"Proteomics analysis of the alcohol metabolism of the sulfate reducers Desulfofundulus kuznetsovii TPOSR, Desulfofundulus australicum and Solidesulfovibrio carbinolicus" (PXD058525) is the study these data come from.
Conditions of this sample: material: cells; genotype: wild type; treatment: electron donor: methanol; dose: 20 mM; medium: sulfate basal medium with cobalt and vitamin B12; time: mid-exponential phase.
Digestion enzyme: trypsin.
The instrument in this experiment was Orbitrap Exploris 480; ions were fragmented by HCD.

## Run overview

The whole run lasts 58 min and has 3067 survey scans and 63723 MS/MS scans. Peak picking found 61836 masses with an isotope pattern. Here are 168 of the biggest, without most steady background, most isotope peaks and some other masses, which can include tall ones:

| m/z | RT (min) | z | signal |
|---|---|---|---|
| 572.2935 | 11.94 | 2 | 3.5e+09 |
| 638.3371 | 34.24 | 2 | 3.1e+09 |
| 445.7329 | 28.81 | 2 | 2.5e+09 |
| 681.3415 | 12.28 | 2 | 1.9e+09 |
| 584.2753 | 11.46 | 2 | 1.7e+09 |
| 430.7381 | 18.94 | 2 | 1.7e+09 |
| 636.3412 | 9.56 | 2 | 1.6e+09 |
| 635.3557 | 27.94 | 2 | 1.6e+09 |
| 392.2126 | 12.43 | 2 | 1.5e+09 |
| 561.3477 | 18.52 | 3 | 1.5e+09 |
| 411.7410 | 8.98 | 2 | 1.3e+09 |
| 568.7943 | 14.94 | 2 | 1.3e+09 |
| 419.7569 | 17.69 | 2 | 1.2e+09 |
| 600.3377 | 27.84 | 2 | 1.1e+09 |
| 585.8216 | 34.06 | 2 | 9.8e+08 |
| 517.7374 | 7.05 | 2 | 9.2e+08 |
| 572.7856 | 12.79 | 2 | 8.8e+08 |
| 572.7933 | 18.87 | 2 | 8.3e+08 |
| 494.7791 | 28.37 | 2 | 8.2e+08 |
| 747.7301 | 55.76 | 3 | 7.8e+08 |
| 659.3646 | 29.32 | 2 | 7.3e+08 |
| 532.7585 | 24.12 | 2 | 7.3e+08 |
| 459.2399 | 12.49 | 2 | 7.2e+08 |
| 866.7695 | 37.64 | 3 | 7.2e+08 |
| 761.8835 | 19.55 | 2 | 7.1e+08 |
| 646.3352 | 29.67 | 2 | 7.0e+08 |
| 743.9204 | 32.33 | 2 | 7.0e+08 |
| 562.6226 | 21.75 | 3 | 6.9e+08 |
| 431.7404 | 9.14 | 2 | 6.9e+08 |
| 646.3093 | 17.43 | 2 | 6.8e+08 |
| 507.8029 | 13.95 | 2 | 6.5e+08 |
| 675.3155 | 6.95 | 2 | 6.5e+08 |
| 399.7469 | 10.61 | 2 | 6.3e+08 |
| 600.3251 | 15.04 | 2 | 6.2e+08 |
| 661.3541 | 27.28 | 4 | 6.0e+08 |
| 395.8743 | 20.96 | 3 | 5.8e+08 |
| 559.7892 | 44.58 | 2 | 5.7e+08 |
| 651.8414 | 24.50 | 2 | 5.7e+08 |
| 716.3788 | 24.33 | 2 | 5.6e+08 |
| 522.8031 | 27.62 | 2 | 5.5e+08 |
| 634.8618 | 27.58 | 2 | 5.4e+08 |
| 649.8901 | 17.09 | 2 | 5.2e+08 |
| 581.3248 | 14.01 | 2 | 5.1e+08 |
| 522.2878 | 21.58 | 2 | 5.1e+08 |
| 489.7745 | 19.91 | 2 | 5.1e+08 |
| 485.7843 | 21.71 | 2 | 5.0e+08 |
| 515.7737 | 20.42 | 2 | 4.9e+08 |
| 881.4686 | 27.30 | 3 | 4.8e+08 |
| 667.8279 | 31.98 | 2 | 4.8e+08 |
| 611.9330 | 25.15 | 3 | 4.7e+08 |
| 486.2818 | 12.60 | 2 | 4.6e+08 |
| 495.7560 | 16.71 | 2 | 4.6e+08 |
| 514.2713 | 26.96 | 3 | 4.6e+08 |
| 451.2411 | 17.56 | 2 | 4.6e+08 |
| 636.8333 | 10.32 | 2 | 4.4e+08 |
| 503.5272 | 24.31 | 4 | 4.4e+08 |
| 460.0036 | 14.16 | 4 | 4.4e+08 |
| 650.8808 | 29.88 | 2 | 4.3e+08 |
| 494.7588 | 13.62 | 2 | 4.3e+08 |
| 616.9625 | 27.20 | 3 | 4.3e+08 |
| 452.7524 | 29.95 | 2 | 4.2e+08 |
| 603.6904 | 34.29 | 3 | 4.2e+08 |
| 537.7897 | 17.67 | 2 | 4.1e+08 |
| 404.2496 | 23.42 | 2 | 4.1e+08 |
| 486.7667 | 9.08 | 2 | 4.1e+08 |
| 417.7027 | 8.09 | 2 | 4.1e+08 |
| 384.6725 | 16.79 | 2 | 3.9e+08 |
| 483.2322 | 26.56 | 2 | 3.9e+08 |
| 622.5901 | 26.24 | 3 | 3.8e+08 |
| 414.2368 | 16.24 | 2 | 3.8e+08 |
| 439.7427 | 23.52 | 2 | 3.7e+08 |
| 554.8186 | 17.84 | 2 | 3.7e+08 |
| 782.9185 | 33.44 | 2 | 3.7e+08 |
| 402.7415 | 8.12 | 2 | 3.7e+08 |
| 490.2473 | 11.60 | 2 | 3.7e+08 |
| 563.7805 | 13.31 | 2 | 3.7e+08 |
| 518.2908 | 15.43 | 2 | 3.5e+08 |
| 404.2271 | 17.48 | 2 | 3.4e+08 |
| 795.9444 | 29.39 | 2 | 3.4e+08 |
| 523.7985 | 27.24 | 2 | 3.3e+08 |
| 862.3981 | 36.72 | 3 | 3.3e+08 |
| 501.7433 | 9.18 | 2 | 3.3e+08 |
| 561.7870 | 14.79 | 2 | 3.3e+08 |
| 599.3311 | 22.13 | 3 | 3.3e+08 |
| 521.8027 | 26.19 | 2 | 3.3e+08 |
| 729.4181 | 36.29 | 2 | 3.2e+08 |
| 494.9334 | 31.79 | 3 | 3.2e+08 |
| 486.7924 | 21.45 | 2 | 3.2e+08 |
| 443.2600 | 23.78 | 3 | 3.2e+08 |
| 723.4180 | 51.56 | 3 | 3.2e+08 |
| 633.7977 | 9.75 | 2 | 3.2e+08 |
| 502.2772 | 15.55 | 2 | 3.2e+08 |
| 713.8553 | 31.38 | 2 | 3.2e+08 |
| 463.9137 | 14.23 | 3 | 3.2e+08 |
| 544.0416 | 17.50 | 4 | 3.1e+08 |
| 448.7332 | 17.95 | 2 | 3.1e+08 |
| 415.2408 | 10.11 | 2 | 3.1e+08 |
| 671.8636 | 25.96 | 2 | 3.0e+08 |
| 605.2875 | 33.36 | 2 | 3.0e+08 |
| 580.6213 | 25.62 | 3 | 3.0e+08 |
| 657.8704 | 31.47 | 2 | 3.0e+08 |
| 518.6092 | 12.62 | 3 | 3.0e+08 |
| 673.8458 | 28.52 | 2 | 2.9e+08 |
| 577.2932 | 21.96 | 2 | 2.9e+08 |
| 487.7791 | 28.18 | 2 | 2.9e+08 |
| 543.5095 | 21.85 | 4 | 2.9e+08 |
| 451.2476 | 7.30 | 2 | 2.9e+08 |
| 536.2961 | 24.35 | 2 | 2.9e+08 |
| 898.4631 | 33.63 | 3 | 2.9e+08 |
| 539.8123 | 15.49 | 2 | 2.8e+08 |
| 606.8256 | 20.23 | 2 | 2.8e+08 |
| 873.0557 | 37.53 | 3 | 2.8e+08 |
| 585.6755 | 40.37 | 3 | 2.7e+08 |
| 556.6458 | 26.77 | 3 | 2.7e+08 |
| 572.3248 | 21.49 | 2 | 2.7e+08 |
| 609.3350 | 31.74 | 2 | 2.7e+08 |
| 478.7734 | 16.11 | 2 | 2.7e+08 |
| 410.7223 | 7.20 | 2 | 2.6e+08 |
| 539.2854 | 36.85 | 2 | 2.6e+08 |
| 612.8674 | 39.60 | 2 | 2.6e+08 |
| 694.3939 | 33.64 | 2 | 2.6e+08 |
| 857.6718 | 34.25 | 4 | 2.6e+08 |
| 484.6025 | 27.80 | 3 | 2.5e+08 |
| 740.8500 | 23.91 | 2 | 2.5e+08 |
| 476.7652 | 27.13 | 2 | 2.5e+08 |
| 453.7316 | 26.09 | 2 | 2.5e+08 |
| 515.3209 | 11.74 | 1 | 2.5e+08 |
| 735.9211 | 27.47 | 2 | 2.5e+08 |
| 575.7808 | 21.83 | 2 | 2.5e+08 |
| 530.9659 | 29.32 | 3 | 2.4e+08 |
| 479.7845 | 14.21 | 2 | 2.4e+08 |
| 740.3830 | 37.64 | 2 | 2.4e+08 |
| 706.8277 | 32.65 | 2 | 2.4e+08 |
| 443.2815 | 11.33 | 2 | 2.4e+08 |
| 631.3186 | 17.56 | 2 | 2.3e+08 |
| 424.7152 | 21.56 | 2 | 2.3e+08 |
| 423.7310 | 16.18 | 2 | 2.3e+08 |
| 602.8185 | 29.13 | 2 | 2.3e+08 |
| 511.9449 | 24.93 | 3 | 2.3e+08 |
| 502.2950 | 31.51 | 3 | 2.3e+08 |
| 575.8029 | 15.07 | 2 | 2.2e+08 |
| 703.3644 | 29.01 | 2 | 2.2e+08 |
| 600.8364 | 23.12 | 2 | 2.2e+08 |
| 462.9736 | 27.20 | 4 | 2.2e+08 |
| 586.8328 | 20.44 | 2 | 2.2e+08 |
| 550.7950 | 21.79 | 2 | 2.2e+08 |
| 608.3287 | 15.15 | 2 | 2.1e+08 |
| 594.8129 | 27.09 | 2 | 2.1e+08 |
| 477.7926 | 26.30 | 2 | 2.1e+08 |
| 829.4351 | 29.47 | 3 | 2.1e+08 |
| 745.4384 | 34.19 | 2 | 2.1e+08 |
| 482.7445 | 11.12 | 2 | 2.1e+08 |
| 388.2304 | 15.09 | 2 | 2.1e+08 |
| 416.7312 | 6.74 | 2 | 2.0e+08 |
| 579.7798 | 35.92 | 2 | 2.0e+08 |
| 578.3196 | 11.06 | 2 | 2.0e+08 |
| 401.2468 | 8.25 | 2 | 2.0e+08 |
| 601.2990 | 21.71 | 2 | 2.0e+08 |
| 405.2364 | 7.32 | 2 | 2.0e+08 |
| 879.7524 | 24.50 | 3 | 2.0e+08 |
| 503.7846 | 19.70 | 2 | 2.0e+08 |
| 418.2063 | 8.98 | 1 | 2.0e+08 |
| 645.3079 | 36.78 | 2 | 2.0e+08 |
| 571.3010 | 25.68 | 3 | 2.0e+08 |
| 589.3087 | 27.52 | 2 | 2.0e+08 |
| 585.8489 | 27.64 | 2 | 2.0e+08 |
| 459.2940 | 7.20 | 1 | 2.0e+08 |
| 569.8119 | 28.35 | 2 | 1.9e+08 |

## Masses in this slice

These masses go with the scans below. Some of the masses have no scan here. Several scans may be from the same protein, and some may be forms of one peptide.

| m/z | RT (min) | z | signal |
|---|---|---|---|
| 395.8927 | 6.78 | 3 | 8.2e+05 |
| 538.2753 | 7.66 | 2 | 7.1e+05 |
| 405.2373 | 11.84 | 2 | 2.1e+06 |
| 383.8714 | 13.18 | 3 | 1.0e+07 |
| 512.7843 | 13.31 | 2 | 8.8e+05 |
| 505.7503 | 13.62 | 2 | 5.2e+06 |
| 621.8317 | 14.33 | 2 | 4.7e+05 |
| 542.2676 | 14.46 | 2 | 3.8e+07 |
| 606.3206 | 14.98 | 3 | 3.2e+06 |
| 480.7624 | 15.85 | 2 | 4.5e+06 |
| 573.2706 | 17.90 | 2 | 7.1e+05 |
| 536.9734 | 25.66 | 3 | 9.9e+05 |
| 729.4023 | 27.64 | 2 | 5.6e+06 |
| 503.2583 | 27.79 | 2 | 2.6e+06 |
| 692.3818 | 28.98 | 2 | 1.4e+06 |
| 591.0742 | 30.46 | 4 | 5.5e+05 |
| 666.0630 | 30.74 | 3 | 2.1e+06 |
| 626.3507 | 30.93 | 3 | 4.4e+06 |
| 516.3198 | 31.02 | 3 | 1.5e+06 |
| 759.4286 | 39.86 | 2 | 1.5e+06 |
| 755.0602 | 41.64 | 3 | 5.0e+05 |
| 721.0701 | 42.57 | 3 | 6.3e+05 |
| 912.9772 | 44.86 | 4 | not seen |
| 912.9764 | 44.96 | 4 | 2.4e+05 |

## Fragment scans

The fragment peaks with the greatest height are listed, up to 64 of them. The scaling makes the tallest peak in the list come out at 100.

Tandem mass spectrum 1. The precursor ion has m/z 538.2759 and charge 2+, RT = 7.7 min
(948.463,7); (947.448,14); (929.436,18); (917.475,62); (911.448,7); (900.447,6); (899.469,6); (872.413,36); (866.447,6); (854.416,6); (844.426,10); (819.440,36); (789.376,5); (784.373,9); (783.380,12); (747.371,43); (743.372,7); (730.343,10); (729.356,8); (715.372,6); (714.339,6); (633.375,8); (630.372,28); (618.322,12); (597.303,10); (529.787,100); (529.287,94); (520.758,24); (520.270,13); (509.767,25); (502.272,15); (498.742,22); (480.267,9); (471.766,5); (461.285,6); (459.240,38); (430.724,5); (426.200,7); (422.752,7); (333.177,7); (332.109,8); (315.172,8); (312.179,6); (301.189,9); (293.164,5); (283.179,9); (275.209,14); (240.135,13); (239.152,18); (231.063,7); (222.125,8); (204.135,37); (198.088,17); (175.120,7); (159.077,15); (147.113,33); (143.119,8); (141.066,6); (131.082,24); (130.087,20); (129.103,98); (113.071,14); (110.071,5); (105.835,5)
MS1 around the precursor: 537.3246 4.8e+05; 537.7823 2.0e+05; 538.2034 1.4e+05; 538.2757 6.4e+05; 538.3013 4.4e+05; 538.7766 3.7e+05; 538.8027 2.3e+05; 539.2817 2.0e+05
Interpreted peaks:
| m/z | ion |
|---|---|
| 147.113 | y1 |
| 204.135 | y2 |
| 333.177 | y3 |
| 618.322 | y5 |
| 747.371 | y6 |
| 430.724 | y7²⁺ |
| 917.475 | y8 |
| 459.240 | y8²⁺ |
| 509.767 | y9²⁺ |
| 159.077 | b2 |
| 743.372 | b7 |
| 872.413 | b8 |
| 929.436 | b9 |
| 129.103 | y1-H2O |
| 130.087 | y1-NH3 |
| 315.172 | y3-H2O |
| 729.356 | y6-H2O |
| 730.343 | y6-NH3 |
| 899.469 | y8-H2O |
| 900.447 | y8-NH3 |
| 141.066 | b2-H2O |
| 198.088 | b3-H2O |
| 597.303 | b6-NH3 |
| 131.082 | a2 |
| 715.372 | a7 |
Proposed sequence: GTGIEREEGK
ID confidence: secure

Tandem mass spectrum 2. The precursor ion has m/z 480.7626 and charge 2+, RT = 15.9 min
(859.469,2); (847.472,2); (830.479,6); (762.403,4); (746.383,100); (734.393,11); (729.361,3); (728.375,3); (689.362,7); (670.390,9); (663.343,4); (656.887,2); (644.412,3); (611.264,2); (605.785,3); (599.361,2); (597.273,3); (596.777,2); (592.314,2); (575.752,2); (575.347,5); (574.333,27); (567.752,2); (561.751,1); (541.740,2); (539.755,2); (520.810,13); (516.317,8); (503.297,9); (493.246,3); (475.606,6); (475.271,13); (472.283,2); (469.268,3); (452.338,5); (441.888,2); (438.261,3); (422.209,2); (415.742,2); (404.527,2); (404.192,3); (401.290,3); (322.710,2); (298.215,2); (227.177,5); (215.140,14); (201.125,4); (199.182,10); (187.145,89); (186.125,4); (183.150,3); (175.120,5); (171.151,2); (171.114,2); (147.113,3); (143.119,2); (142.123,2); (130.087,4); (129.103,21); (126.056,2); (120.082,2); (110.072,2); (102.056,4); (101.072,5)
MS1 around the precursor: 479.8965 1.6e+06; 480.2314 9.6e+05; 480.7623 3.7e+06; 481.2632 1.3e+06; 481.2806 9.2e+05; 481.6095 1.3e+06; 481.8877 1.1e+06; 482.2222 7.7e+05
Interpreted peaks:
| m/z | ion |
|---|---|
| 175.120 | y1 |
| 503.297 | y5 |
| 574.333 | y6 |
| 689.362 | y7 |
| 746.383 | y8 |
| 859.469 | y9 |
| 215.140 | b2 |
| 728.375 | y8-H2O |
| 729.361 | y8-NH3 |
| 187.145 | a2 |
| 143.119 | IG-CO internal |
| 171.114 | IG internal |
Proposed sequence: TIGDAGTLGR
ID confidence: secure
Looks chimeric with: ESGKPLGEKDLLR (3+, m/z 481.28): y3 401.290, y4 516.317, y5 644.412, y7 830.479

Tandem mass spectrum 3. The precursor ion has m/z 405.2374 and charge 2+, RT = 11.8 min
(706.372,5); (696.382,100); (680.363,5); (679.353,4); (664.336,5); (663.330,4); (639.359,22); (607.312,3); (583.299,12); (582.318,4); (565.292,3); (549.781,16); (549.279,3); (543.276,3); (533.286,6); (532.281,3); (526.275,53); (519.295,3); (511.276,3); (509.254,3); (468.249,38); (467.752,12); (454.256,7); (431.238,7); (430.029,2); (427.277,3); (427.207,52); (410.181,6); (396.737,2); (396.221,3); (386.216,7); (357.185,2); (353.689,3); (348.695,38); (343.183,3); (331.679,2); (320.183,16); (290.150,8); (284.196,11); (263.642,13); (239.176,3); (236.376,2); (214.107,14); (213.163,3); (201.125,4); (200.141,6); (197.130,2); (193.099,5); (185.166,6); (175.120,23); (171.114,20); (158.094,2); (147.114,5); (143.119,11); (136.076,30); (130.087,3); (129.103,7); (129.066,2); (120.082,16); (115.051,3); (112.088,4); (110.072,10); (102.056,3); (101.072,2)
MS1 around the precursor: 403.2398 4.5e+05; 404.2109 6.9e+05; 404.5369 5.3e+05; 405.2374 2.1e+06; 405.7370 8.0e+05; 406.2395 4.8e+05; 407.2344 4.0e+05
Interpreted peaks:
| m/z | ion |
|---|---|
| 175.120 | y1 |
| 290.150 | y2 |
| 427.207 | y3 |
| 526.275 | y4 |
| 263.642 | y4²⁺ |
| 639.359 | y5 |
| 320.183 | y5²⁺ |
| 696.382 | y6 |
| 348.695 | y6²⁺ |
| 171.114 | b2 |
| 284.196 | b3 |
| 158.094 | y1-NH3 |
| 410.181 | y3-NH3 |
| 509.254 | y4-NH3 |
| 679.353 | y6-NH3 |
| 143.119 | a2 |
| 185.166 | LV-CO internal |
| 213.163 | LV internal |
| 110.072 | immonium H |
| 112.088 | immonium R-NH3 |
Proposed sequence: IGLVHDR
ID confidence: secure

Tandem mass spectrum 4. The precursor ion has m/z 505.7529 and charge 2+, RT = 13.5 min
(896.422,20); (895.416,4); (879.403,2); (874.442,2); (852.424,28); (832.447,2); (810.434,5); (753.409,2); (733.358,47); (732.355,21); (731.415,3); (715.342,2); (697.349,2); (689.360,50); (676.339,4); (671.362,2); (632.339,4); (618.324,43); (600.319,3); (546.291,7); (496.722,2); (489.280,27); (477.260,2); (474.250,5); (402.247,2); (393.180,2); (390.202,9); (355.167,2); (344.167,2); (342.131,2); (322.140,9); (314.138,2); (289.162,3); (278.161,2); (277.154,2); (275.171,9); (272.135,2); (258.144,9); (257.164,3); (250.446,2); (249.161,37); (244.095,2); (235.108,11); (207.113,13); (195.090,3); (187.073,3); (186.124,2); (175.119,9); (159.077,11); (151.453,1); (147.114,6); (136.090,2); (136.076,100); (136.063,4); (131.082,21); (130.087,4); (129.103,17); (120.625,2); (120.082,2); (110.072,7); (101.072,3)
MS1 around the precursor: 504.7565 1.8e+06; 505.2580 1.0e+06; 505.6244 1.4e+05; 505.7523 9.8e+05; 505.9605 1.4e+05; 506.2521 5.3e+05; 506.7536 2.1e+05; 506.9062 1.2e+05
Interpreted peaks:
| m/z | ion |
|---|---|
| 175.119 | y1 |
| 289.162 | y2 |
| 402.247 | y3 |
| 489.280 | y4 |
| 618.324 | y5 |
| 689.360 | y6 |
| 852.424 | y7 |
| 159.077 | b2 |
| 322.140 | b3 |
| 393.180 | b4 |
| 272.135 | y2-NH3 |
| 131.082 | a2 |
| 207.113 | AY-CO internal |
| 235.108 | AY internal |
| 136.076 | immonium Y |
Proposed sequence: SAYAESINR
ID confidence: secure
Looks chimeric with: LYGEGVDQK (2+, m/z 504.76): y1 147.114, y2 275.171, b2 277.154, y3 390.202, y5 546.291, y7 732.355, y8 895.416

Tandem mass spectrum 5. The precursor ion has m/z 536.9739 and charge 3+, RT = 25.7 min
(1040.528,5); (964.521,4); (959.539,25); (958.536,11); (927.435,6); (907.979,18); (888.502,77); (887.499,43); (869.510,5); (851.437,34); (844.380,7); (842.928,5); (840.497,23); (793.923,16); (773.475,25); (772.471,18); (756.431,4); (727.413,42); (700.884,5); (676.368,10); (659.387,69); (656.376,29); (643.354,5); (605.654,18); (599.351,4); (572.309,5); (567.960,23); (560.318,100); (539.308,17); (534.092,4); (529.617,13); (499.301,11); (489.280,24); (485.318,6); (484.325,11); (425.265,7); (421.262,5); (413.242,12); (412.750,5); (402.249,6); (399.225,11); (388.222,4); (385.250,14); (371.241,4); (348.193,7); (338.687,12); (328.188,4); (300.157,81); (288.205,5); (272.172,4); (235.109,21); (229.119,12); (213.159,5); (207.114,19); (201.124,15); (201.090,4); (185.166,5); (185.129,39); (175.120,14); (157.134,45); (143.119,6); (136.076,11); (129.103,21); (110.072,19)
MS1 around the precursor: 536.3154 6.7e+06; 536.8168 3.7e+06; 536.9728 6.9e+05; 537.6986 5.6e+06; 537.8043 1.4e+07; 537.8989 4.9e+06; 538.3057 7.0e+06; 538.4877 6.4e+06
Interpreted peaks:
| m/z | ion |
|---|---|
| 175.120 | y1 |
| 288.205 | y2 |
| 402.249 | y3 |
| 499.301 | y4 |
| 844.380 | y7 |
| 756.431 | y13²⁺ |
Proposed sequence: PKTILIVDDDPNIR
ID confidence: probable
Looks chimeric with: LADLVASNLR (2+, m/z 536.31): b2 185.129, b3 300.157, b4 413.242, y4 489.280, y5 560.318, y6 659.387, y7 772.471, y8 887.499, y9 958.536

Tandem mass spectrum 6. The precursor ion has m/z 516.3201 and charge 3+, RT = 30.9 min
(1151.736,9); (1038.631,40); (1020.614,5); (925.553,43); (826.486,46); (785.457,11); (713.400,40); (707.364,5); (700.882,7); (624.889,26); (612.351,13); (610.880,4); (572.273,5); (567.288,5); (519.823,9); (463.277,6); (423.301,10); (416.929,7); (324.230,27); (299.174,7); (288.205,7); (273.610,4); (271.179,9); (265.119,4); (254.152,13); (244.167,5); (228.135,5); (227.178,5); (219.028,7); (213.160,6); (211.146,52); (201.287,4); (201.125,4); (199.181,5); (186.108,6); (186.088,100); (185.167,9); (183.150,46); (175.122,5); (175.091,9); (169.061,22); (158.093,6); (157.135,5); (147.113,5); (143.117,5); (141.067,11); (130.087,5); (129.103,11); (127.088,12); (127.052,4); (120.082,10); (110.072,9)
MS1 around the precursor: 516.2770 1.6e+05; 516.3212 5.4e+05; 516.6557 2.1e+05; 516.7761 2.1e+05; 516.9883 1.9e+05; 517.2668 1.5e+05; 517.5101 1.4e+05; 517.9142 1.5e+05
Interpreted peaks:
| m/z | ion |
|---|---|
| 147.113 | y1 |
| 612.351 | y6 |
| 713.400 | y7 |
| 826.486 | y8 |
| 925.553 | y9 |
| 463.277 | y9²⁺ |
| 1038.631 | y10 |
| 519.823 | y10²⁺ |
| 1151.736 | y11 |
| 624.889 | y12²⁺ |
| 416.929 | y12³⁺ |
| 186.088 | b2 |
| 299.174 | b3 |
| 129.103 | y1-H2O |
| 130.087 | y1-NH3 |
| 201.125 | y4-NH3²⁺ |
| 1020.614 | y10-H2O |
| 169.061 | b2-NH3 |
| 158.093 | a2 |
| 271.179 | a3 |
| 183.150 | IP-CO internal |
| 185.167 | IV-CO internal |
| 199.181 | II-CO internal |
| 211.146 | IP internal |
| 213.160 | IV internal |
| 227.178 | II internal |
| 228.135 | NI internal |
| 324.230 | IPI internal |
| 423.301 | PIIV internal |
| 110.072 | immonium H |
Proposed sequence: ANIPIIVITGHTGLK
ID confidence: secure

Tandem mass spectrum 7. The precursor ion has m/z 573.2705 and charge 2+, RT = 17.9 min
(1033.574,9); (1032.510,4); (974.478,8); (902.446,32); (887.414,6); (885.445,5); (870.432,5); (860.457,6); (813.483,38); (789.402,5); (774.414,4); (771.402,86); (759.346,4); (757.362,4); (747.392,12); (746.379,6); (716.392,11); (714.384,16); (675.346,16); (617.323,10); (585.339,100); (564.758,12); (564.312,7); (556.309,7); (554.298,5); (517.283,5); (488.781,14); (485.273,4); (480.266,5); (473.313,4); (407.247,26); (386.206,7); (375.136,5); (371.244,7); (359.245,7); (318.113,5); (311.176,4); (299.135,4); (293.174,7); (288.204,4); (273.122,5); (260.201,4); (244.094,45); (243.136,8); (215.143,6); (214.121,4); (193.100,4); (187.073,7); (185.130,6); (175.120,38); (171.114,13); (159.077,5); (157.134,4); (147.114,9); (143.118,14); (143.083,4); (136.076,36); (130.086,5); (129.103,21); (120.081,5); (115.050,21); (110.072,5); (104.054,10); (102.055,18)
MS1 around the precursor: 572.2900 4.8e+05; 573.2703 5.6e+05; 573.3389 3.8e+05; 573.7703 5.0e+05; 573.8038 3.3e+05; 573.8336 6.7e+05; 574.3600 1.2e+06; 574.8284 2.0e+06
Interpreted peaks:
| m/z | ion |
|---|---|
| 175.120 | y1 |
| 288.204 | y2 |
| 359.245 | y3 |
| 585.339 | y5 |
| 293.174 | y5²⁺ |
| 714.384 | y6 |
| 771.402 | y7 |
| 386.206 | y7²⁺ |
| 902.446 | y8 |
| 115.050 | b2 |
| 244.094 | b3 |
| 375.136 | b4 |
| 564.758 | prec-NH3²⁺ |
| 157.134 | AL-CO internal |
| 159.077 | GE-CO internal |
| 185.130 | AL internal |
| 187.073 | GE internal |
| 318.113 | GEM internal |
| 102.055 | immonium E |
| 104.054 | immonium M |
Proposed sequence: GGEMGEPEALR
ID confidence: secure

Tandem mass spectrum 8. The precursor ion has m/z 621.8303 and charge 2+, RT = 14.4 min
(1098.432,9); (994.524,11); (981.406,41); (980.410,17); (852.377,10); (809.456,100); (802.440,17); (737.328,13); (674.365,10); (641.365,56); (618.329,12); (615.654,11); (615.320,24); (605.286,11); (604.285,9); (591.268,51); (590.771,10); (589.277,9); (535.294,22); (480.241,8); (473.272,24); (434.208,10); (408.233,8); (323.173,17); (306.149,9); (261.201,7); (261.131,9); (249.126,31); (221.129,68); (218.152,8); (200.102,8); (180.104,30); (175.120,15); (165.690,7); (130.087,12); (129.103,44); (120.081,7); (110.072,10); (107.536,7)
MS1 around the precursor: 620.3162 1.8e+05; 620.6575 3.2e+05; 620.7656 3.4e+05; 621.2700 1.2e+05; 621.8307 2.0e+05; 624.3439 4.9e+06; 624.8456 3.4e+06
Interpreted peaks:
| m/z | ion |
|---|---|
| 473.272 | y5 |
| 641.365 | y7 |
| 809.456 | y9 |
| 994.524 | y11 |
| 249.126 | b2 |
| 306.149 | b3 |
| 434.208 | b4 |
| 129.103 | y1-H2O |
| 130.087 | y1-NH3 |
| 221.129 | a2 |
| 120.081 | immonium F |
Proposed sequence: TFGQPAPAPAASK
ID confidence: probable

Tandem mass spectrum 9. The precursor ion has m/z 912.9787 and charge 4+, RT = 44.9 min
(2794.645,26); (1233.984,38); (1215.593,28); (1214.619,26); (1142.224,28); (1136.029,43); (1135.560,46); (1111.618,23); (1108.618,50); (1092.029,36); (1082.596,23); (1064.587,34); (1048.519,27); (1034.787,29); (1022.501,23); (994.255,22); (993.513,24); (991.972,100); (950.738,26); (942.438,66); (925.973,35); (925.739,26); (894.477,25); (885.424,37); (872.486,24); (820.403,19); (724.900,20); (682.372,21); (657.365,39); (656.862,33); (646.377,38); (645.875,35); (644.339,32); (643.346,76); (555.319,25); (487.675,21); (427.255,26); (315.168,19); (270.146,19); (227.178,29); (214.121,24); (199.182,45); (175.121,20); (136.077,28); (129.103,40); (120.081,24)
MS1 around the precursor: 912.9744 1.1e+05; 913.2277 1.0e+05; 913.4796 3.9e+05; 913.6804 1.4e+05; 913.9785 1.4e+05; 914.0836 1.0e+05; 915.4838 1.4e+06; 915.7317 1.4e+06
Interpreted peaks:
| m/z | ion |
|---|---|
| 175.121 | y1 |
| 643.346 | y5 |
| 872.486 | y7 |
| 1214.619 | y10 |
| 820.403 | y13²⁺ |
| 942.438 | y15²⁺ |
| 991.972 | y16²⁺ |
| 1048.519 | y17²⁺ |
| 1092.029 | y18²⁺ |
| 1135.560 | y19²⁺ |
| 227.178 | b2 |
| 427.255 | b4 |
| 1108.618 | b10 |
| 1082.596 | y9-NH3 |
| 645.875 | b12-H2O²⁺ |
| 724.900 | b14-H2O²⁺ |
| 199.182 | a2 |
| 120.081 | immonium F |
| 136.077 | immonium Y |
| 646.377 | b12-H2O²⁺ isotope |
Proposed sequence: ILAELKPDIDISASSIVDEFYDDQVTKPEIER
ID confidence: probable

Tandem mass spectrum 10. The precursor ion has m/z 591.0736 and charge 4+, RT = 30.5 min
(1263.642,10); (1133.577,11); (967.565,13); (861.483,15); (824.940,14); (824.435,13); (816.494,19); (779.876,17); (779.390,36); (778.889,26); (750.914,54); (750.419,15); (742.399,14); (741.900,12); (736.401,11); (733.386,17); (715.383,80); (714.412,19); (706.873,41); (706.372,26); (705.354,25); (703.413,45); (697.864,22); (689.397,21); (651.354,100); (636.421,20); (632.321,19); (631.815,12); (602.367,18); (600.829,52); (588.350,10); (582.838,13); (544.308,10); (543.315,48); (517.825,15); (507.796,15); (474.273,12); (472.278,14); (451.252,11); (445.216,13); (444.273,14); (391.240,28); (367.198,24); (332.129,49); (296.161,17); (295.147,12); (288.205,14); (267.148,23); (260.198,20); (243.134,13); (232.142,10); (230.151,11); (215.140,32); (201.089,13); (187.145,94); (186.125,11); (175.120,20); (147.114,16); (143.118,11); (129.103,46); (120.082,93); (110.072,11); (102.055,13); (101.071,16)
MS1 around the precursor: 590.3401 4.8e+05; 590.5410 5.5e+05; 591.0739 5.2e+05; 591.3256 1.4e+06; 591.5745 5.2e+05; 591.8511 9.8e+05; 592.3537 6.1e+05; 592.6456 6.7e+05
Interpreted peaks:
| m/z | ion |
|---|---|
| 175.120 | y1 |
| 451.252 | y7²⁺ |
| 507.796 | y8²⁺ |
| 543.315 | y9²⁺ |
| 600.829 | y10²⁺ |
| 651.354 | y11²⁺ |
| 715.383 | y12²⁺ |
| 824.435 | y14²⁺ |
| 230.151 | b2 |
| 472.278 | b4 |
| 714.412 | b6 |
| 861.483 | b7 |
| 706.372 | y12-H2O²⁺ |
| 706.873 | y12-NH3²⁺ |
| 741.900 | y13-H2O²⁺ |
| 101.071 | immonium Q |
| 102.055 | immonium E |
| 120.082 | immonium F |
| 742.399 | y13-H2O²⁺ isotope |
| 824.940 | y14²⁺ isotope |
Proposed sequence: TKELIEFAQTDALTQLNNRR
ID confidence: secure

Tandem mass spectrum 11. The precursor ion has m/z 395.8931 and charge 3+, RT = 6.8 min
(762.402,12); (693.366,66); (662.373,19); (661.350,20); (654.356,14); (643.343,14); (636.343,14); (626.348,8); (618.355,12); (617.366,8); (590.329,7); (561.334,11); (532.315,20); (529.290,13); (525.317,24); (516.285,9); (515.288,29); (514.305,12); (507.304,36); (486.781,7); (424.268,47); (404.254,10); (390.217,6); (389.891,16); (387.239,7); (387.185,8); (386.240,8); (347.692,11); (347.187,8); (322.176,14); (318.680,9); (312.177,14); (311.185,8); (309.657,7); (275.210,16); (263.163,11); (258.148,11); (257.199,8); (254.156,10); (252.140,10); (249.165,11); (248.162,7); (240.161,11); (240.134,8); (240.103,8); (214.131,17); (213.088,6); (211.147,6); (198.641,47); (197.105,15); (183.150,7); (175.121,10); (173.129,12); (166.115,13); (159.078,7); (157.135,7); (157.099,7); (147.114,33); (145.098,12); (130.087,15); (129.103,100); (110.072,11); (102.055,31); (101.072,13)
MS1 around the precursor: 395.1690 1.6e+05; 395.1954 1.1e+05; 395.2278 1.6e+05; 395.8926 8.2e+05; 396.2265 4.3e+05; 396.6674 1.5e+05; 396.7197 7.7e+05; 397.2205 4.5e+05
Interpreted peaks:
| m/z | ion |
|---|---|
| 147.114 | y1 |
| 275.210 | y2 |
| 404.254 | y3 |
| 532.315 | y4 |
| 661.350 | y5 |
| 762.402 | y6 |
| 486.781 | y8²⁺ |
| 214.131 | b2 |
| 311.185 | b3 |
| 424.268 | b4 |
| 525.317 | b5 |
| 263.163 | b5²⁺ |
| 654.356 | b6 |
| 129.103 | y1-H2O |
| 130.087 | y1-NH3 |
| 257.199 | y2-H2O |
| 386.240 | y3-H2O |
| 514.305 | y4-H2O |
| 515.288 | y4-NH3 |
| 258.148 | y4-NH3²⁺ |
| 643.343 | y5-H2O |
| 322.176 | y5-H2O²⁺ |
| 197.105 | b2-NH3 |
| 507.304 | b5-H2O |
| 254.156 | b5-H2O²⁺ |
| 636.343 | b6-H2O |
| 318.680 | b6-H2O²⁺ |
| 389.891 | prec-H2O³⁺ |
| 390.217 | prec-NH3³⁺ |
| 183.150 | PL-CO internal |
| 211.147 | PL internal |
| 101.072 | immonium Q |
| 102.055 | immonium E |
Proposed sequence: GRPLTEQEKK
ID confidence: secure

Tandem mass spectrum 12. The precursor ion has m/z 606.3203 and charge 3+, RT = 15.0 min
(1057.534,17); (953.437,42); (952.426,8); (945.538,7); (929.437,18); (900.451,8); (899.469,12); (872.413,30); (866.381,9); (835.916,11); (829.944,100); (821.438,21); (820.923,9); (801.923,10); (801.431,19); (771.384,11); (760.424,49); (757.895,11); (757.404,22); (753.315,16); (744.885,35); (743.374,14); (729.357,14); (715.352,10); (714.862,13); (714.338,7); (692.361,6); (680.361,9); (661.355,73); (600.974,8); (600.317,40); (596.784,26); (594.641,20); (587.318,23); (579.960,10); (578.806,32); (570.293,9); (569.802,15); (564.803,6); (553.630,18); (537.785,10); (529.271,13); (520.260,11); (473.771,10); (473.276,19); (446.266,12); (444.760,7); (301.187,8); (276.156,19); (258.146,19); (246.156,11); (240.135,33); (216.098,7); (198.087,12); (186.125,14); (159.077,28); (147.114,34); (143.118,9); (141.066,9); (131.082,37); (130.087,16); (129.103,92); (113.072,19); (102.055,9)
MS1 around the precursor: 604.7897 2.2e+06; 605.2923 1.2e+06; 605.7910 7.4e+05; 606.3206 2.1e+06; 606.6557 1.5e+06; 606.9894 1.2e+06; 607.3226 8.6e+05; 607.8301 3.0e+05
Against scan 1, the neutral mass is about 741.40 Da heavier. Recurring here: that scan's b2, b7, b8, b9 and y1. Moved by the same mass, divided by the ion's charge: scan 1's y2 to 945.538 (y9 here), y7²⁺ to 801.431 (y14²⁺ here), y8²⁺ to 829.944 (y15²⁺ here).
Interpreted peaks:
| m/z | ion |
|---|---|
| 147.114 | y1 |
| 276.156 | y2 |
| 446.266 | y4 |
| 661.355 | y6 |
| 760.424 | y7 |
| 444.760 | y8²⁺ |
| 945.538 | y9 |
| 473.276 | y9²⁺ |
| 680.361 | y12²⁺ |
| 744.885 | y13²⁺ |
| 801.431 | y14²⁺ |
| 829.944 | y15²⁺ |
| 553.630 | y15³⁺ |
| 587.318 | y16³⁺ |
| 159.077 | b2 |
| 216.098 | b3 |
| 743.374 | b7 |
| 872.413 | b8 |
| 929.437 | b9 |
| 1057.534 | b10 |
| 529.271 | b10²⁺ |
| 578.806 | b11²⁺ |
| 714.862 | b14²⁺ |
| 835.916 | b16²⁺ |
| 129.103 | y1-H2O |
| 130.087 | y1-NH3 |
| 258.146 | y2-H2O |
| 821.438 | y15-NH3²⁺ |
| 141.066 | b2-H2O |
| 198.087 | b3-H2O |
| 520.260 | b10-H2O²⁺ |
| 569.802 | b11-H2O²⁺ |
| 570.293 | b11-NH3²⁺ |
| 131.082 | a2 |
| 600.317 | prec-H2O³⁺ |
| 186.125 | GK internal |
| 102.055 | immonium E |
Proposed sequence: GTGIEREEGKVSQGIEK
ID confidence: secure

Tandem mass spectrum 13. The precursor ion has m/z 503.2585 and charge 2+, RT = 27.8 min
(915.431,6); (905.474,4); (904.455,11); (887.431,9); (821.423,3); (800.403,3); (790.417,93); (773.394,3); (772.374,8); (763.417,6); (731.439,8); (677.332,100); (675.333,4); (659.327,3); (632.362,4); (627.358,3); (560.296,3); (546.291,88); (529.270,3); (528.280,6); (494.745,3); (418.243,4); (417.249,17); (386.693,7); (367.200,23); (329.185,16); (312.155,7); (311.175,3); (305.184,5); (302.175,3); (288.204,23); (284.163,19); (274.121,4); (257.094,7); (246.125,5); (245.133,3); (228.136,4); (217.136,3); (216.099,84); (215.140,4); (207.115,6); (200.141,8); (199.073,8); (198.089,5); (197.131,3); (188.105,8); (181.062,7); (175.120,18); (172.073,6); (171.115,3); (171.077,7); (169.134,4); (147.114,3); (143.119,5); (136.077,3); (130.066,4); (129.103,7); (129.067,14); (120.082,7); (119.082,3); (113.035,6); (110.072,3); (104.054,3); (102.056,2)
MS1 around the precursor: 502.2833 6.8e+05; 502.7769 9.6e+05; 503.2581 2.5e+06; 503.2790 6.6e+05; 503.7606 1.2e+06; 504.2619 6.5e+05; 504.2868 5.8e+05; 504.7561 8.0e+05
Interpreted peaks:
| m/z | ion |
|---|---|
| 175.120 | y1 |
| 288.204 | y2 |
| 417.249 | y3 |
| 546.291 | y4 |
| 677.332 | y5 |
| 790.417 | y6 |
| 904.455 | y7 |
| 216.099 | b2 |
| 329.185 | b3 |
| 528.280 | y4-H2O |
| 529.270 | y4-NH3 |
| 659.327 | y5-H2O |
| 773.394 | y6-NH3 |
| 887.431 | y7-NH3 |
| 198.089 | b2-H2O |
| 199.073 | b2-NH3 |
| 311.175 | b3-H2O |
| 312.155 | b3-NH3 |
| 188.105 | a2 |
| 494.745 | prec-NH3²⁺ |
| 200.141 | NL-CO internal |
| 217.136 | LM-CO internal |
| 228.136 | NL internal |
| 245.133 | LM internal |
| 102.056 | immonium E |
| 104.054 | immonium M |
Proposed sequence: TNLMEELR
ID confidence: secure

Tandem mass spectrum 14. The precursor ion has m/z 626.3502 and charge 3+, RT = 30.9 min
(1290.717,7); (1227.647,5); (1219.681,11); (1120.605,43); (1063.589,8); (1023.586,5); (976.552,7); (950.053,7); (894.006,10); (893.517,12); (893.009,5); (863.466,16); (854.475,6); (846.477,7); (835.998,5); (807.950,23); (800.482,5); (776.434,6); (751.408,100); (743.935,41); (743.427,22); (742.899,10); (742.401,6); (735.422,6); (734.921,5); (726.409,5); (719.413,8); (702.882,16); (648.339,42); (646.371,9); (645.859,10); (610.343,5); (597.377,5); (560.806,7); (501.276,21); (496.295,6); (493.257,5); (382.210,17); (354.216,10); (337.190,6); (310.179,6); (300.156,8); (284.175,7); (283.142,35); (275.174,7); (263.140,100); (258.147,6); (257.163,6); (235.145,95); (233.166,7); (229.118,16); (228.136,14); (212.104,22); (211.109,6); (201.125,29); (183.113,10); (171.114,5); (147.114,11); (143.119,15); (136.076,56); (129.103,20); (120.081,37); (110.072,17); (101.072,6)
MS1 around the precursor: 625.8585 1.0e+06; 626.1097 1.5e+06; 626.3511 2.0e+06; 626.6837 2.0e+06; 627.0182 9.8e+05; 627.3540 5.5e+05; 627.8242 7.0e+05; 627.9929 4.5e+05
Interpreted peaks:
| m/z | ion |
|---|---|
| 147.114 | y1 |
| 275.174 | y2 |
| 648.339 | y5 |
| 776.434 | y6 |
| 863.466 | y7 |
| 976.552 | y8 |
| 1063.589 | y9 |
| 1120.605 | y10 |
| 560.806 | y10²⁺ |
| 1219.681 | y11 |
| 610.343 | y11²⁺ |
| 1290.717 | y12 |
| 645.859 | y12²⁺ |
| 702.882 | y13²⁺ |
| 751.408 | y14²⁺ |
| 501.276 | y14³⁺ |
| 807.950 | y15²⁺ |
| 263.140 | b2 |
| 129.103 | y1-H2O |
| 257.163 | y2-H2O |
| 258.147 | y2-NH3 |
| 742.401 | y14-H2O²⁺ |
| 742.899 | y14-NH3²⁺ |
| 235.145 | a2 |
| 143.119 | AV-CO internal |
| 171.114 | AV internal |
| 183.113 | SL-H2O internal |
| 201.125 | SL internal |
| 212.104 | PN internal |
| 228.136 | AVG internal |
| 283.142 | PNA internal |
| 382.210 | PNAV internal |
| 101.072 | immonium Q |
| 120.081 | immonium F |
| 136.076 | immonium Y |
Proposed sequence: YVIPNAVGSLSKPFEQK
ID confidence: secure

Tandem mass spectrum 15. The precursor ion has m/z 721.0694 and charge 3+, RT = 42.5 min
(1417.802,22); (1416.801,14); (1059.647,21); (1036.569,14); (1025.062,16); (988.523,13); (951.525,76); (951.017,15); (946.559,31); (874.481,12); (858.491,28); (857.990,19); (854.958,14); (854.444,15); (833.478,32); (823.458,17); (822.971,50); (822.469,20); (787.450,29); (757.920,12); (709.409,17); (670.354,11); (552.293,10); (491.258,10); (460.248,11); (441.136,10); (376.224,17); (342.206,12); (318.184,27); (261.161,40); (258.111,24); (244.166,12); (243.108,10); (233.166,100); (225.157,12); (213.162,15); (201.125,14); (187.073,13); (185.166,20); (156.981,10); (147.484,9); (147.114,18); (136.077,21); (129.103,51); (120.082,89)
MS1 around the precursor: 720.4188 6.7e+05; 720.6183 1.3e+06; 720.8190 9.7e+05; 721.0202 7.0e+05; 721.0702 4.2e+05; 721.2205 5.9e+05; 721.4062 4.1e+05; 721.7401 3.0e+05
Interpreted peaks:
| m/z | ion |
|---|---|
| 147.114 | y1 |
| 376.224 | y4 |
| 833.478 | y8 |
| 946.559 | y9 |
| 1059.647 | y10 |
| 1416.801 | y13 |
| 822.469 | y16²⁺ |
| 857.990 | y17²⁺ |
| 951.017 | y19²⁺ |
| 261.161 | b2 |
| 318.184 | b3 |
| 129.103 | y1-H2O |
| 201.125 | y2-NH3 |
| 233.166 | a2 |
| 187.073 | GE internal |
| 258.111 | GEA internal |
| 120.082 | immonium F |
| 858.491 | y17²⁺ isotope |
| 1417.802 | y13 isotope |
Proposed sequence: LFGEAAGVDEIILTKLDGTAK
ID confidence: secure

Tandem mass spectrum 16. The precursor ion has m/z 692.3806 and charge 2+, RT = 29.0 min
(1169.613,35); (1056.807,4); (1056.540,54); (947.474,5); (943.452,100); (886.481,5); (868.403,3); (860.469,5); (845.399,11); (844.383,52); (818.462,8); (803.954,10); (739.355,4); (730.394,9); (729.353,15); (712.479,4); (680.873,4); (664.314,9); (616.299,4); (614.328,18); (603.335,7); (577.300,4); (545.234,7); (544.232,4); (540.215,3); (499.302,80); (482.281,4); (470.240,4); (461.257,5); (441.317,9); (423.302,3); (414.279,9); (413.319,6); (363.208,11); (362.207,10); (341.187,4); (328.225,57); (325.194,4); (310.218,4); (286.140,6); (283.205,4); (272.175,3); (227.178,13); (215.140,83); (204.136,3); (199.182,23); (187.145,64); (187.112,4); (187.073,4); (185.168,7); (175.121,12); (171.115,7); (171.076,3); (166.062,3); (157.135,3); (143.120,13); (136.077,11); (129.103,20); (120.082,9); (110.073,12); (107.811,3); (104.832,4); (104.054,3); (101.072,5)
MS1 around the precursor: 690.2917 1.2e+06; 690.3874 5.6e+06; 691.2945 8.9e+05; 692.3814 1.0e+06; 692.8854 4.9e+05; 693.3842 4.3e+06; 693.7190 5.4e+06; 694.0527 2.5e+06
Compared with scan 5, the neutral mass is about 225.15 Da lighter. The peaks in common include that scan's y1, y4 and y7.
Interpreted peaks:
| m/z | ion |
|---|---|
| 175.121 | y1 |
| 499.302 | y4 |
| 614.328 | y5 |
| 729.353 | y6 |
| 844.383 | y7 |
| 943.452 | y8 |
| 1056.540 | y9 |
| 1169.613 | y10 |
| 215.140 | b2 |
| 328.225 | b3 |
| 310.218 | b3-H2O |
| 423.302 | b4-H2O |
| 187.145 | a2 |
| 199.182 | IL-CO internal |
| 227.178 | IL internal |
Proposed sequence: TILIVDDDPNIR
ID confidence: secure

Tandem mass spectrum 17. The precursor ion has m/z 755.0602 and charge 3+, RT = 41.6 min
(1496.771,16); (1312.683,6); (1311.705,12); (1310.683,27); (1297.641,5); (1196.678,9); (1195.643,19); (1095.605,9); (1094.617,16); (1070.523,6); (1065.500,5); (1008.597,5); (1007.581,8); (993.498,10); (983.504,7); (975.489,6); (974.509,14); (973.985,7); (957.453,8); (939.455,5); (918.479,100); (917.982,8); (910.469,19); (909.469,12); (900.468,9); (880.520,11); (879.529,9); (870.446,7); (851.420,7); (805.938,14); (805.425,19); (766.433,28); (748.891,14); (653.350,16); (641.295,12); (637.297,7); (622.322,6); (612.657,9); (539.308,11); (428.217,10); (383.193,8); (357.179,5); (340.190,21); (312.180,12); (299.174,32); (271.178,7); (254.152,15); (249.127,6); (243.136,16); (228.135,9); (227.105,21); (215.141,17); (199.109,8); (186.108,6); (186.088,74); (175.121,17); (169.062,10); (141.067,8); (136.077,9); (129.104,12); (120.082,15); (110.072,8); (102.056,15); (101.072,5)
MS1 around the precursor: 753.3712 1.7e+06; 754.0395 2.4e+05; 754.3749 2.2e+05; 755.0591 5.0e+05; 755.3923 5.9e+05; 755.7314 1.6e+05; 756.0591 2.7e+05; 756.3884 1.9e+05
Interpreted peaks:
| m/z | ion |
|---|---|
| 175.121 | y1 |
| 312.180 | y2 |
| 539.308 | y4 |
| 653.350 | y5 |
| 766.433 | y6 |
| 879.529 | y7 |
| 1007.581 | y8 |
| 1094.617 | y9 |
| 1195.643 | y10 |
| 1310.683 | y11 |
| 1496.771 | y12 |
| 748.891 | y12²⁺ |
| 805.425 | y13²⁺ |
| 918.479 | y15²⁺ |
| 186.088 | b2 |
| 299.174 | b3 |
| 428.217 | b4 |
| 909.469 | y15-H2O²⁺ |
| 973.985 | y16-H2O²⁺ |
| 169.062 | b2-NH3 |
| 637.297 | b6-NH3 |
| 271.178 | a3 |
| 199.109 | EP-CO internal |
| 215.141 | LE-CO internal |
| 227.105 | EP internal |
| 228.135 | NL internal |
| 243.136 | LE internal |
| 340.190 | LEP internal |
| 357.179 | NLE internal |
| 641.295 | PELWD internal |
| 101.072 | immonium Q |
| 102.056 | immonium E |
| 110.072 | immonium H |
Proposed sequence: ANLEPELWDTSQILNNLHR
ID confidence: secure

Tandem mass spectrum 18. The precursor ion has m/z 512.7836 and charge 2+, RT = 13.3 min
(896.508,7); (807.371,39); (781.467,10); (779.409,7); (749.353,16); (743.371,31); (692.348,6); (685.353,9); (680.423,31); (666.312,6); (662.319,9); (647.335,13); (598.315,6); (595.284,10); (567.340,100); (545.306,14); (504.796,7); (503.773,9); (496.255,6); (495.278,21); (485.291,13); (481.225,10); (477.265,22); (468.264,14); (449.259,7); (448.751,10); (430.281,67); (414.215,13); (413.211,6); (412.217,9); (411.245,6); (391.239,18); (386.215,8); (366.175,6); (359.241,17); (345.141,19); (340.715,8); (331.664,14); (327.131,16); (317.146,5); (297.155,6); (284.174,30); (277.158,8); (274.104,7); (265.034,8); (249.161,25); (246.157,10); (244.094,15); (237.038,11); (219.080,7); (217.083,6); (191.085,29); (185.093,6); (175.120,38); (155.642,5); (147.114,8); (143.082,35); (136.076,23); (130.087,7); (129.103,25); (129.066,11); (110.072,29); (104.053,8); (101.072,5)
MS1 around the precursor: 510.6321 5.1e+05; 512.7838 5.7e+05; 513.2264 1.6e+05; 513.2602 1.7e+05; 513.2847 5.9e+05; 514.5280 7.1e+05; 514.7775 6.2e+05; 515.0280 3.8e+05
Interpreted peaks:
| m/z | ion |
|---|---|
| 175.120 | y1 |
| 246.157 | y2 |
| 359.241 | y3 |
| 430.281 | y4 |
| 567.340 | y5 |
| 284.174 | y5²⁺ |
| 680.423 | y6 |
| 340.715 | y6²⁺ |
| 781.467 | y7 |
| 391.239 | y7²⁺ |
| 896.508 | y8 |
| 448.751 | y8²⁺ |
| 477.265 | y9²⁺ |
| 129.066 | b2 |
| 244.094 | b3 |
| 345.141 | b4 |
| 595.284 | b6 |
| 779.409 | b8 |
| 468.264 | y9-H2O²⁺ |
| 327.131 | b4-H2O |
| 101.072 | a2 |
| 317.146 | a4 |
| 503.773 | prec-H2O²⁺ |
| 217.083 | DT internal |
| 274.104 | GDT internal |
| 110.072 | immonium H |
Proposed sequence: AGDTLHAIAR
ID confidence: secure

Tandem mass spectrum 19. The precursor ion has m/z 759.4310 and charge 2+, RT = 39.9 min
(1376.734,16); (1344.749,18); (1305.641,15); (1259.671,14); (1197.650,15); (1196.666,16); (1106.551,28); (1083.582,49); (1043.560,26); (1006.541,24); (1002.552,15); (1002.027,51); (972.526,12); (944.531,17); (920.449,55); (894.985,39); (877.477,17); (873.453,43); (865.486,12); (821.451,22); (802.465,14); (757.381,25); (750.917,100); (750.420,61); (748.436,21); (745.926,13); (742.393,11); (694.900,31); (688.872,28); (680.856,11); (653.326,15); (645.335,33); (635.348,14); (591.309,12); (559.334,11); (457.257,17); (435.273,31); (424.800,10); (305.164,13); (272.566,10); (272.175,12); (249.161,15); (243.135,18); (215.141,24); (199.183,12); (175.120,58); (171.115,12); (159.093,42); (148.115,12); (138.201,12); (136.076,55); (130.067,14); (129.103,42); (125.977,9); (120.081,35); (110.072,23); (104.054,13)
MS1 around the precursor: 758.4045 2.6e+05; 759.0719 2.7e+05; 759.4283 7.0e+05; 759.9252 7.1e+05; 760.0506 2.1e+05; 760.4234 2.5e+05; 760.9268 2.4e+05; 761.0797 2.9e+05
Interpreted peaks:
| m/z | ion |
|---|---|
| 175.120 | y1 |
| 435.273 | y3 |
| 635.348 | y5 |
| 748.436 | y6 |
| 877.477 | y7 |
| 694.900 | y11²⁺ |
| 243.135 | b2 |
| 1083.582 | b9 |
| 1196.666 | b10 |
| 305.164 | y2-NH3 |
| 865.486 | b7-H2O |
| 215.141 | a2 |
| 750.420 | prec-H2O²⁺ |
| 750.917 | prec-NH3²⁺ |
| 120.081 | immonium F |
Proposed sequence: EILREELAEIFR
ID confidence: probable

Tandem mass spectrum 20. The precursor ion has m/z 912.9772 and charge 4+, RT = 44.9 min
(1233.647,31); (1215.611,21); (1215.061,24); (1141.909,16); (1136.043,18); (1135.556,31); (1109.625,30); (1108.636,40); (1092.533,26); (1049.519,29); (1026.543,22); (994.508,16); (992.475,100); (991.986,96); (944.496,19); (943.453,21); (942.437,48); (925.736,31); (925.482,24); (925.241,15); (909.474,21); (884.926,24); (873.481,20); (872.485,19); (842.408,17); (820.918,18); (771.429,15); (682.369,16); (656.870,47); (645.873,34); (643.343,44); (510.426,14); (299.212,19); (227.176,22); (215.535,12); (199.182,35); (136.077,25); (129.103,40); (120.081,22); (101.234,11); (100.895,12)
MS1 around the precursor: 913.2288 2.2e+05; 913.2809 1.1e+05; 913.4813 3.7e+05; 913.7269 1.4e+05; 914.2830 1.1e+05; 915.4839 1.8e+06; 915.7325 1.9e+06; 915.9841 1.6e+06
The same precursor as scan 9 and at about the same time. The peaks in common include that scan's b2, b10, y5, y7, y15²⁺, y16²⁺ and y19²⁺.
Interpreted peaks:
| m/z | ion |
|---|---|
| 643.343 | y5 |
| 771.429 | y6 |
| 872.485 | y7 |
| 884.926 | y14²⁺ |
| 942.437 | y15²⁺ |
| 991.986 | y16²⁺ |
| 1135.556 | y19²⁺ |
| 227.176 | b2 |
| 1108.636 | b10 |
| 645.873 | b12-H2O²⁺ |
| 199.182 | a2 |
| 120.081 | immonium F |
| 136.077 | immonium Y |
| 873.481 | y7 isotope |
Proposed sequence: ILAELKPDIDISASSIVDEFYDDQVTKPEIER
ID confidence: probable

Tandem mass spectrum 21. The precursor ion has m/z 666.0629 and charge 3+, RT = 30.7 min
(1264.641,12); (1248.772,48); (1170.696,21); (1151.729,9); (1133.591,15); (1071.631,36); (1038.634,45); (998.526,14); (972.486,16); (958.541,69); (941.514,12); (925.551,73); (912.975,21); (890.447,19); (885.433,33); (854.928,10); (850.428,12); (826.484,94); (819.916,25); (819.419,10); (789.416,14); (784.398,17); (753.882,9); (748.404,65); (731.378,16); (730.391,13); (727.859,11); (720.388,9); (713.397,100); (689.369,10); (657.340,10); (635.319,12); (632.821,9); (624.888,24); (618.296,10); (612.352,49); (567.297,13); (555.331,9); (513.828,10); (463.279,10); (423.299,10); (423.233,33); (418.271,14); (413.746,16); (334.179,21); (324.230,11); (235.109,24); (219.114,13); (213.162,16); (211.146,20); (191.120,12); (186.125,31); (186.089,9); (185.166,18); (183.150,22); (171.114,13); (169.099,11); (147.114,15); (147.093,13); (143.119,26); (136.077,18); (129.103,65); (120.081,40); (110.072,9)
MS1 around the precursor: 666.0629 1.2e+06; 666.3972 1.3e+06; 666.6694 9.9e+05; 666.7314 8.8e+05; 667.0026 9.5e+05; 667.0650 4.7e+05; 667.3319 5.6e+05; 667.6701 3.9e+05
Compared with scan 6, the neutral mass is about 449.23 Da heavier. Shared peaks include scan 6's y6, y7, y8, y9, y9²⁺, y10, y11 and y12²⁺. Shifted by that mass: that scan's b2 to 635.319 (b6 here), b3 to 748.404 (b7 here).
Interpreted peaks:
| m/z | ion |
|---|---|
| 147.114 | y1 |
| 418.271 | y4 |
| 555.331 | y5 |
| 612.352 | y6 |
| 713.397 | y7 |
| 826.484 | y8 |
| 413.746 | y8²⁺ |
| 925.551 | y9 |
| 463.279 | y9²⁺ |
| 1038.634 | y10 |
| 1151.729 | y11 |
| 1248.772 | y12 |
| 624.888 | y12²⁺ |
| 186.125 | b2 |
| 635.319 | b6 |
| 748.404 | b7 |
| 423.233 | b8²⁺ |
| 958.541 | b9 |
| 1071.631 | b10 |
| 1170.696 | b11 |
| 129.103 | y1-H2O |
| 169.099 | b2-NH3 |
| 618.296 | b6-NH3 |
| 730.391 | b7-H2O |
| 731.378 | b7-NH3 |
| 941.514 | b9-NH3 |
| 143.119 | GL-CO internal |
| 171.114 | GL internal |
| 183.150 | IP-CO internal |
| 185.166 | IV-CO internal |
| 186.089 | AN internal |
| 211.146 | IP internal |
| 213.162 | IV internal |
| 235.109 | YA internal |
| 324.230 | IPI internal |
| 423.299 | PIIV internal |
| 110.072 | immonium H |
| 136.077 | immonium Y |
Proposed sequence: GKTYANIPIIVITGHTGLK
ID confidence: secure

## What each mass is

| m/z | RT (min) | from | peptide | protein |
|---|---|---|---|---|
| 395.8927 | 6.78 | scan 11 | GRPLTEQEKK | Lytic transglycosylase (A0A4P6HH34) |
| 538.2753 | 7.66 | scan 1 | GTGIEREEGK | metW |
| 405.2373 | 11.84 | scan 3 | IGLVHDR | Diguanylate cyclase DosC (A0A4P6HQD3) |
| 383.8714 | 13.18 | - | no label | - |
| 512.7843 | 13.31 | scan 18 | AGDTLHAIAR | Lytic transglycosylase (A0A4P6HH34) |
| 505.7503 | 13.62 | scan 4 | SAYAESINR | RNase III inhibitor (A0A4P6HGX4) |
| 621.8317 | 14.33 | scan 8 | TFGQPAPAPAASK | Lytic transglycosylase (A0A4P6HH34) |
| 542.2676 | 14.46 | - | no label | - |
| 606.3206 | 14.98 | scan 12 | GTGIEREEGKVSQGIEK | metW |
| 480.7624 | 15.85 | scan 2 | TIGDAGTLGR | Diguanylate cyclase DosC (A0A4P6HQD3) |
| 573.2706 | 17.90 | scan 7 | GGEMGEPEALR | RNase III inhibitor (A0A4P6HGX4) |
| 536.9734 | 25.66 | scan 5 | PKTILIVDDDPNIR | Response regulator (A0A4P6HSL9) |
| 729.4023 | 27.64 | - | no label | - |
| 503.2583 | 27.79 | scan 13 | TNLMEELR | ftsY |
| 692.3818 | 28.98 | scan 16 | TILIVDDDPNIR | Response regulator (A0A4P6HSL9) |
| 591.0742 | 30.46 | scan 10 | TKELIEFAQTDALTQLNNRR | Diguanylate cyclase DosC (A0A4P6HQD3) |
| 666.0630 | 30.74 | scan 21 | GKTYANIPIIVITGHTGLK | Response regulator (A0A4P6HSL9) |
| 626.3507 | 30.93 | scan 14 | YVIPNAVGSLSKPFEQK | Response regulator (A0A4P6HSL9) |
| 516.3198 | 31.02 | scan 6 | ANIPIIVITGHTGLK | Response regulator (A0A4P6HSL9) |
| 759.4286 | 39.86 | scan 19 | EILREELAEIFR | ftsY |
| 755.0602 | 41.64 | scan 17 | ANLEPELWDTSQILNNLHR | Lytic transglycosylase (A0A4P6HH34) |
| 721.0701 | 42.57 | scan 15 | LFGEAAGVDEIILTKLDGTAK | ftsY |
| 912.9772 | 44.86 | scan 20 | ILAELKPDIDISASSIVDEFYDDQVTKPEIER | Diguanylate cyclase DosC (A0A4P6HQD3) |
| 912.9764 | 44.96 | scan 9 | ILAELKPDIDISASSIVDEFYDDQVTKPEIER | Diguanylate cyclase DosC (A0A4P6HQD3) |

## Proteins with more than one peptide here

- Scans 1 and 12: 2 peptides of Methionine biosynthesis protein MetW (metW, A0A4P6HMF9, Solidesulfovibrio carbinolicus). These scans cover residues 40-56 of its 201 residues.
- Scans 2, 3, 9, 10 and 20: 4 peptides of Diguanylate cyclase DosC (C3Y92_17410, A0A4P6HQD3, Solidesulfovibrio carbinolicus). These scans cover residues 35-76, 104-110 and 198-217 of its 365 residues.
- Scans 4 and 7: 2 peptides of RNase III inhibitor (C3Y92_03480, A0A4P6HGX4, Solidesulfovibrio carbinolicus). These scans cover residues 97-116 of its 189 residues.
- Scans 5, 6, 14, 16 and 21: 5 peptides of Response regulator (C3Y92_14610, A0A4P6HSL9, Solidesulfovibrio carbinolicus). These scans cover residues 2-15 and 71-106 of its 118 residues.
- Scans 8, 11, 17 and 18: 4 peptides of Lytic transglycosylase (C3Y92_03135, A0A4P6HH34, Solidesulfovibrio carbinolicus). These scans cover residues 34-62, 558-567 and 626-638 of its 717 residues.
- Scans 13, 15 and 19: 3 peptides of Signal recognition particle receptor FtsY (ftsY, A0A4P6HQR4, Solidesulfovibrio carbinolicus). These scans cover residues 256-267, 376-383 and 418-438 of its 481 residues.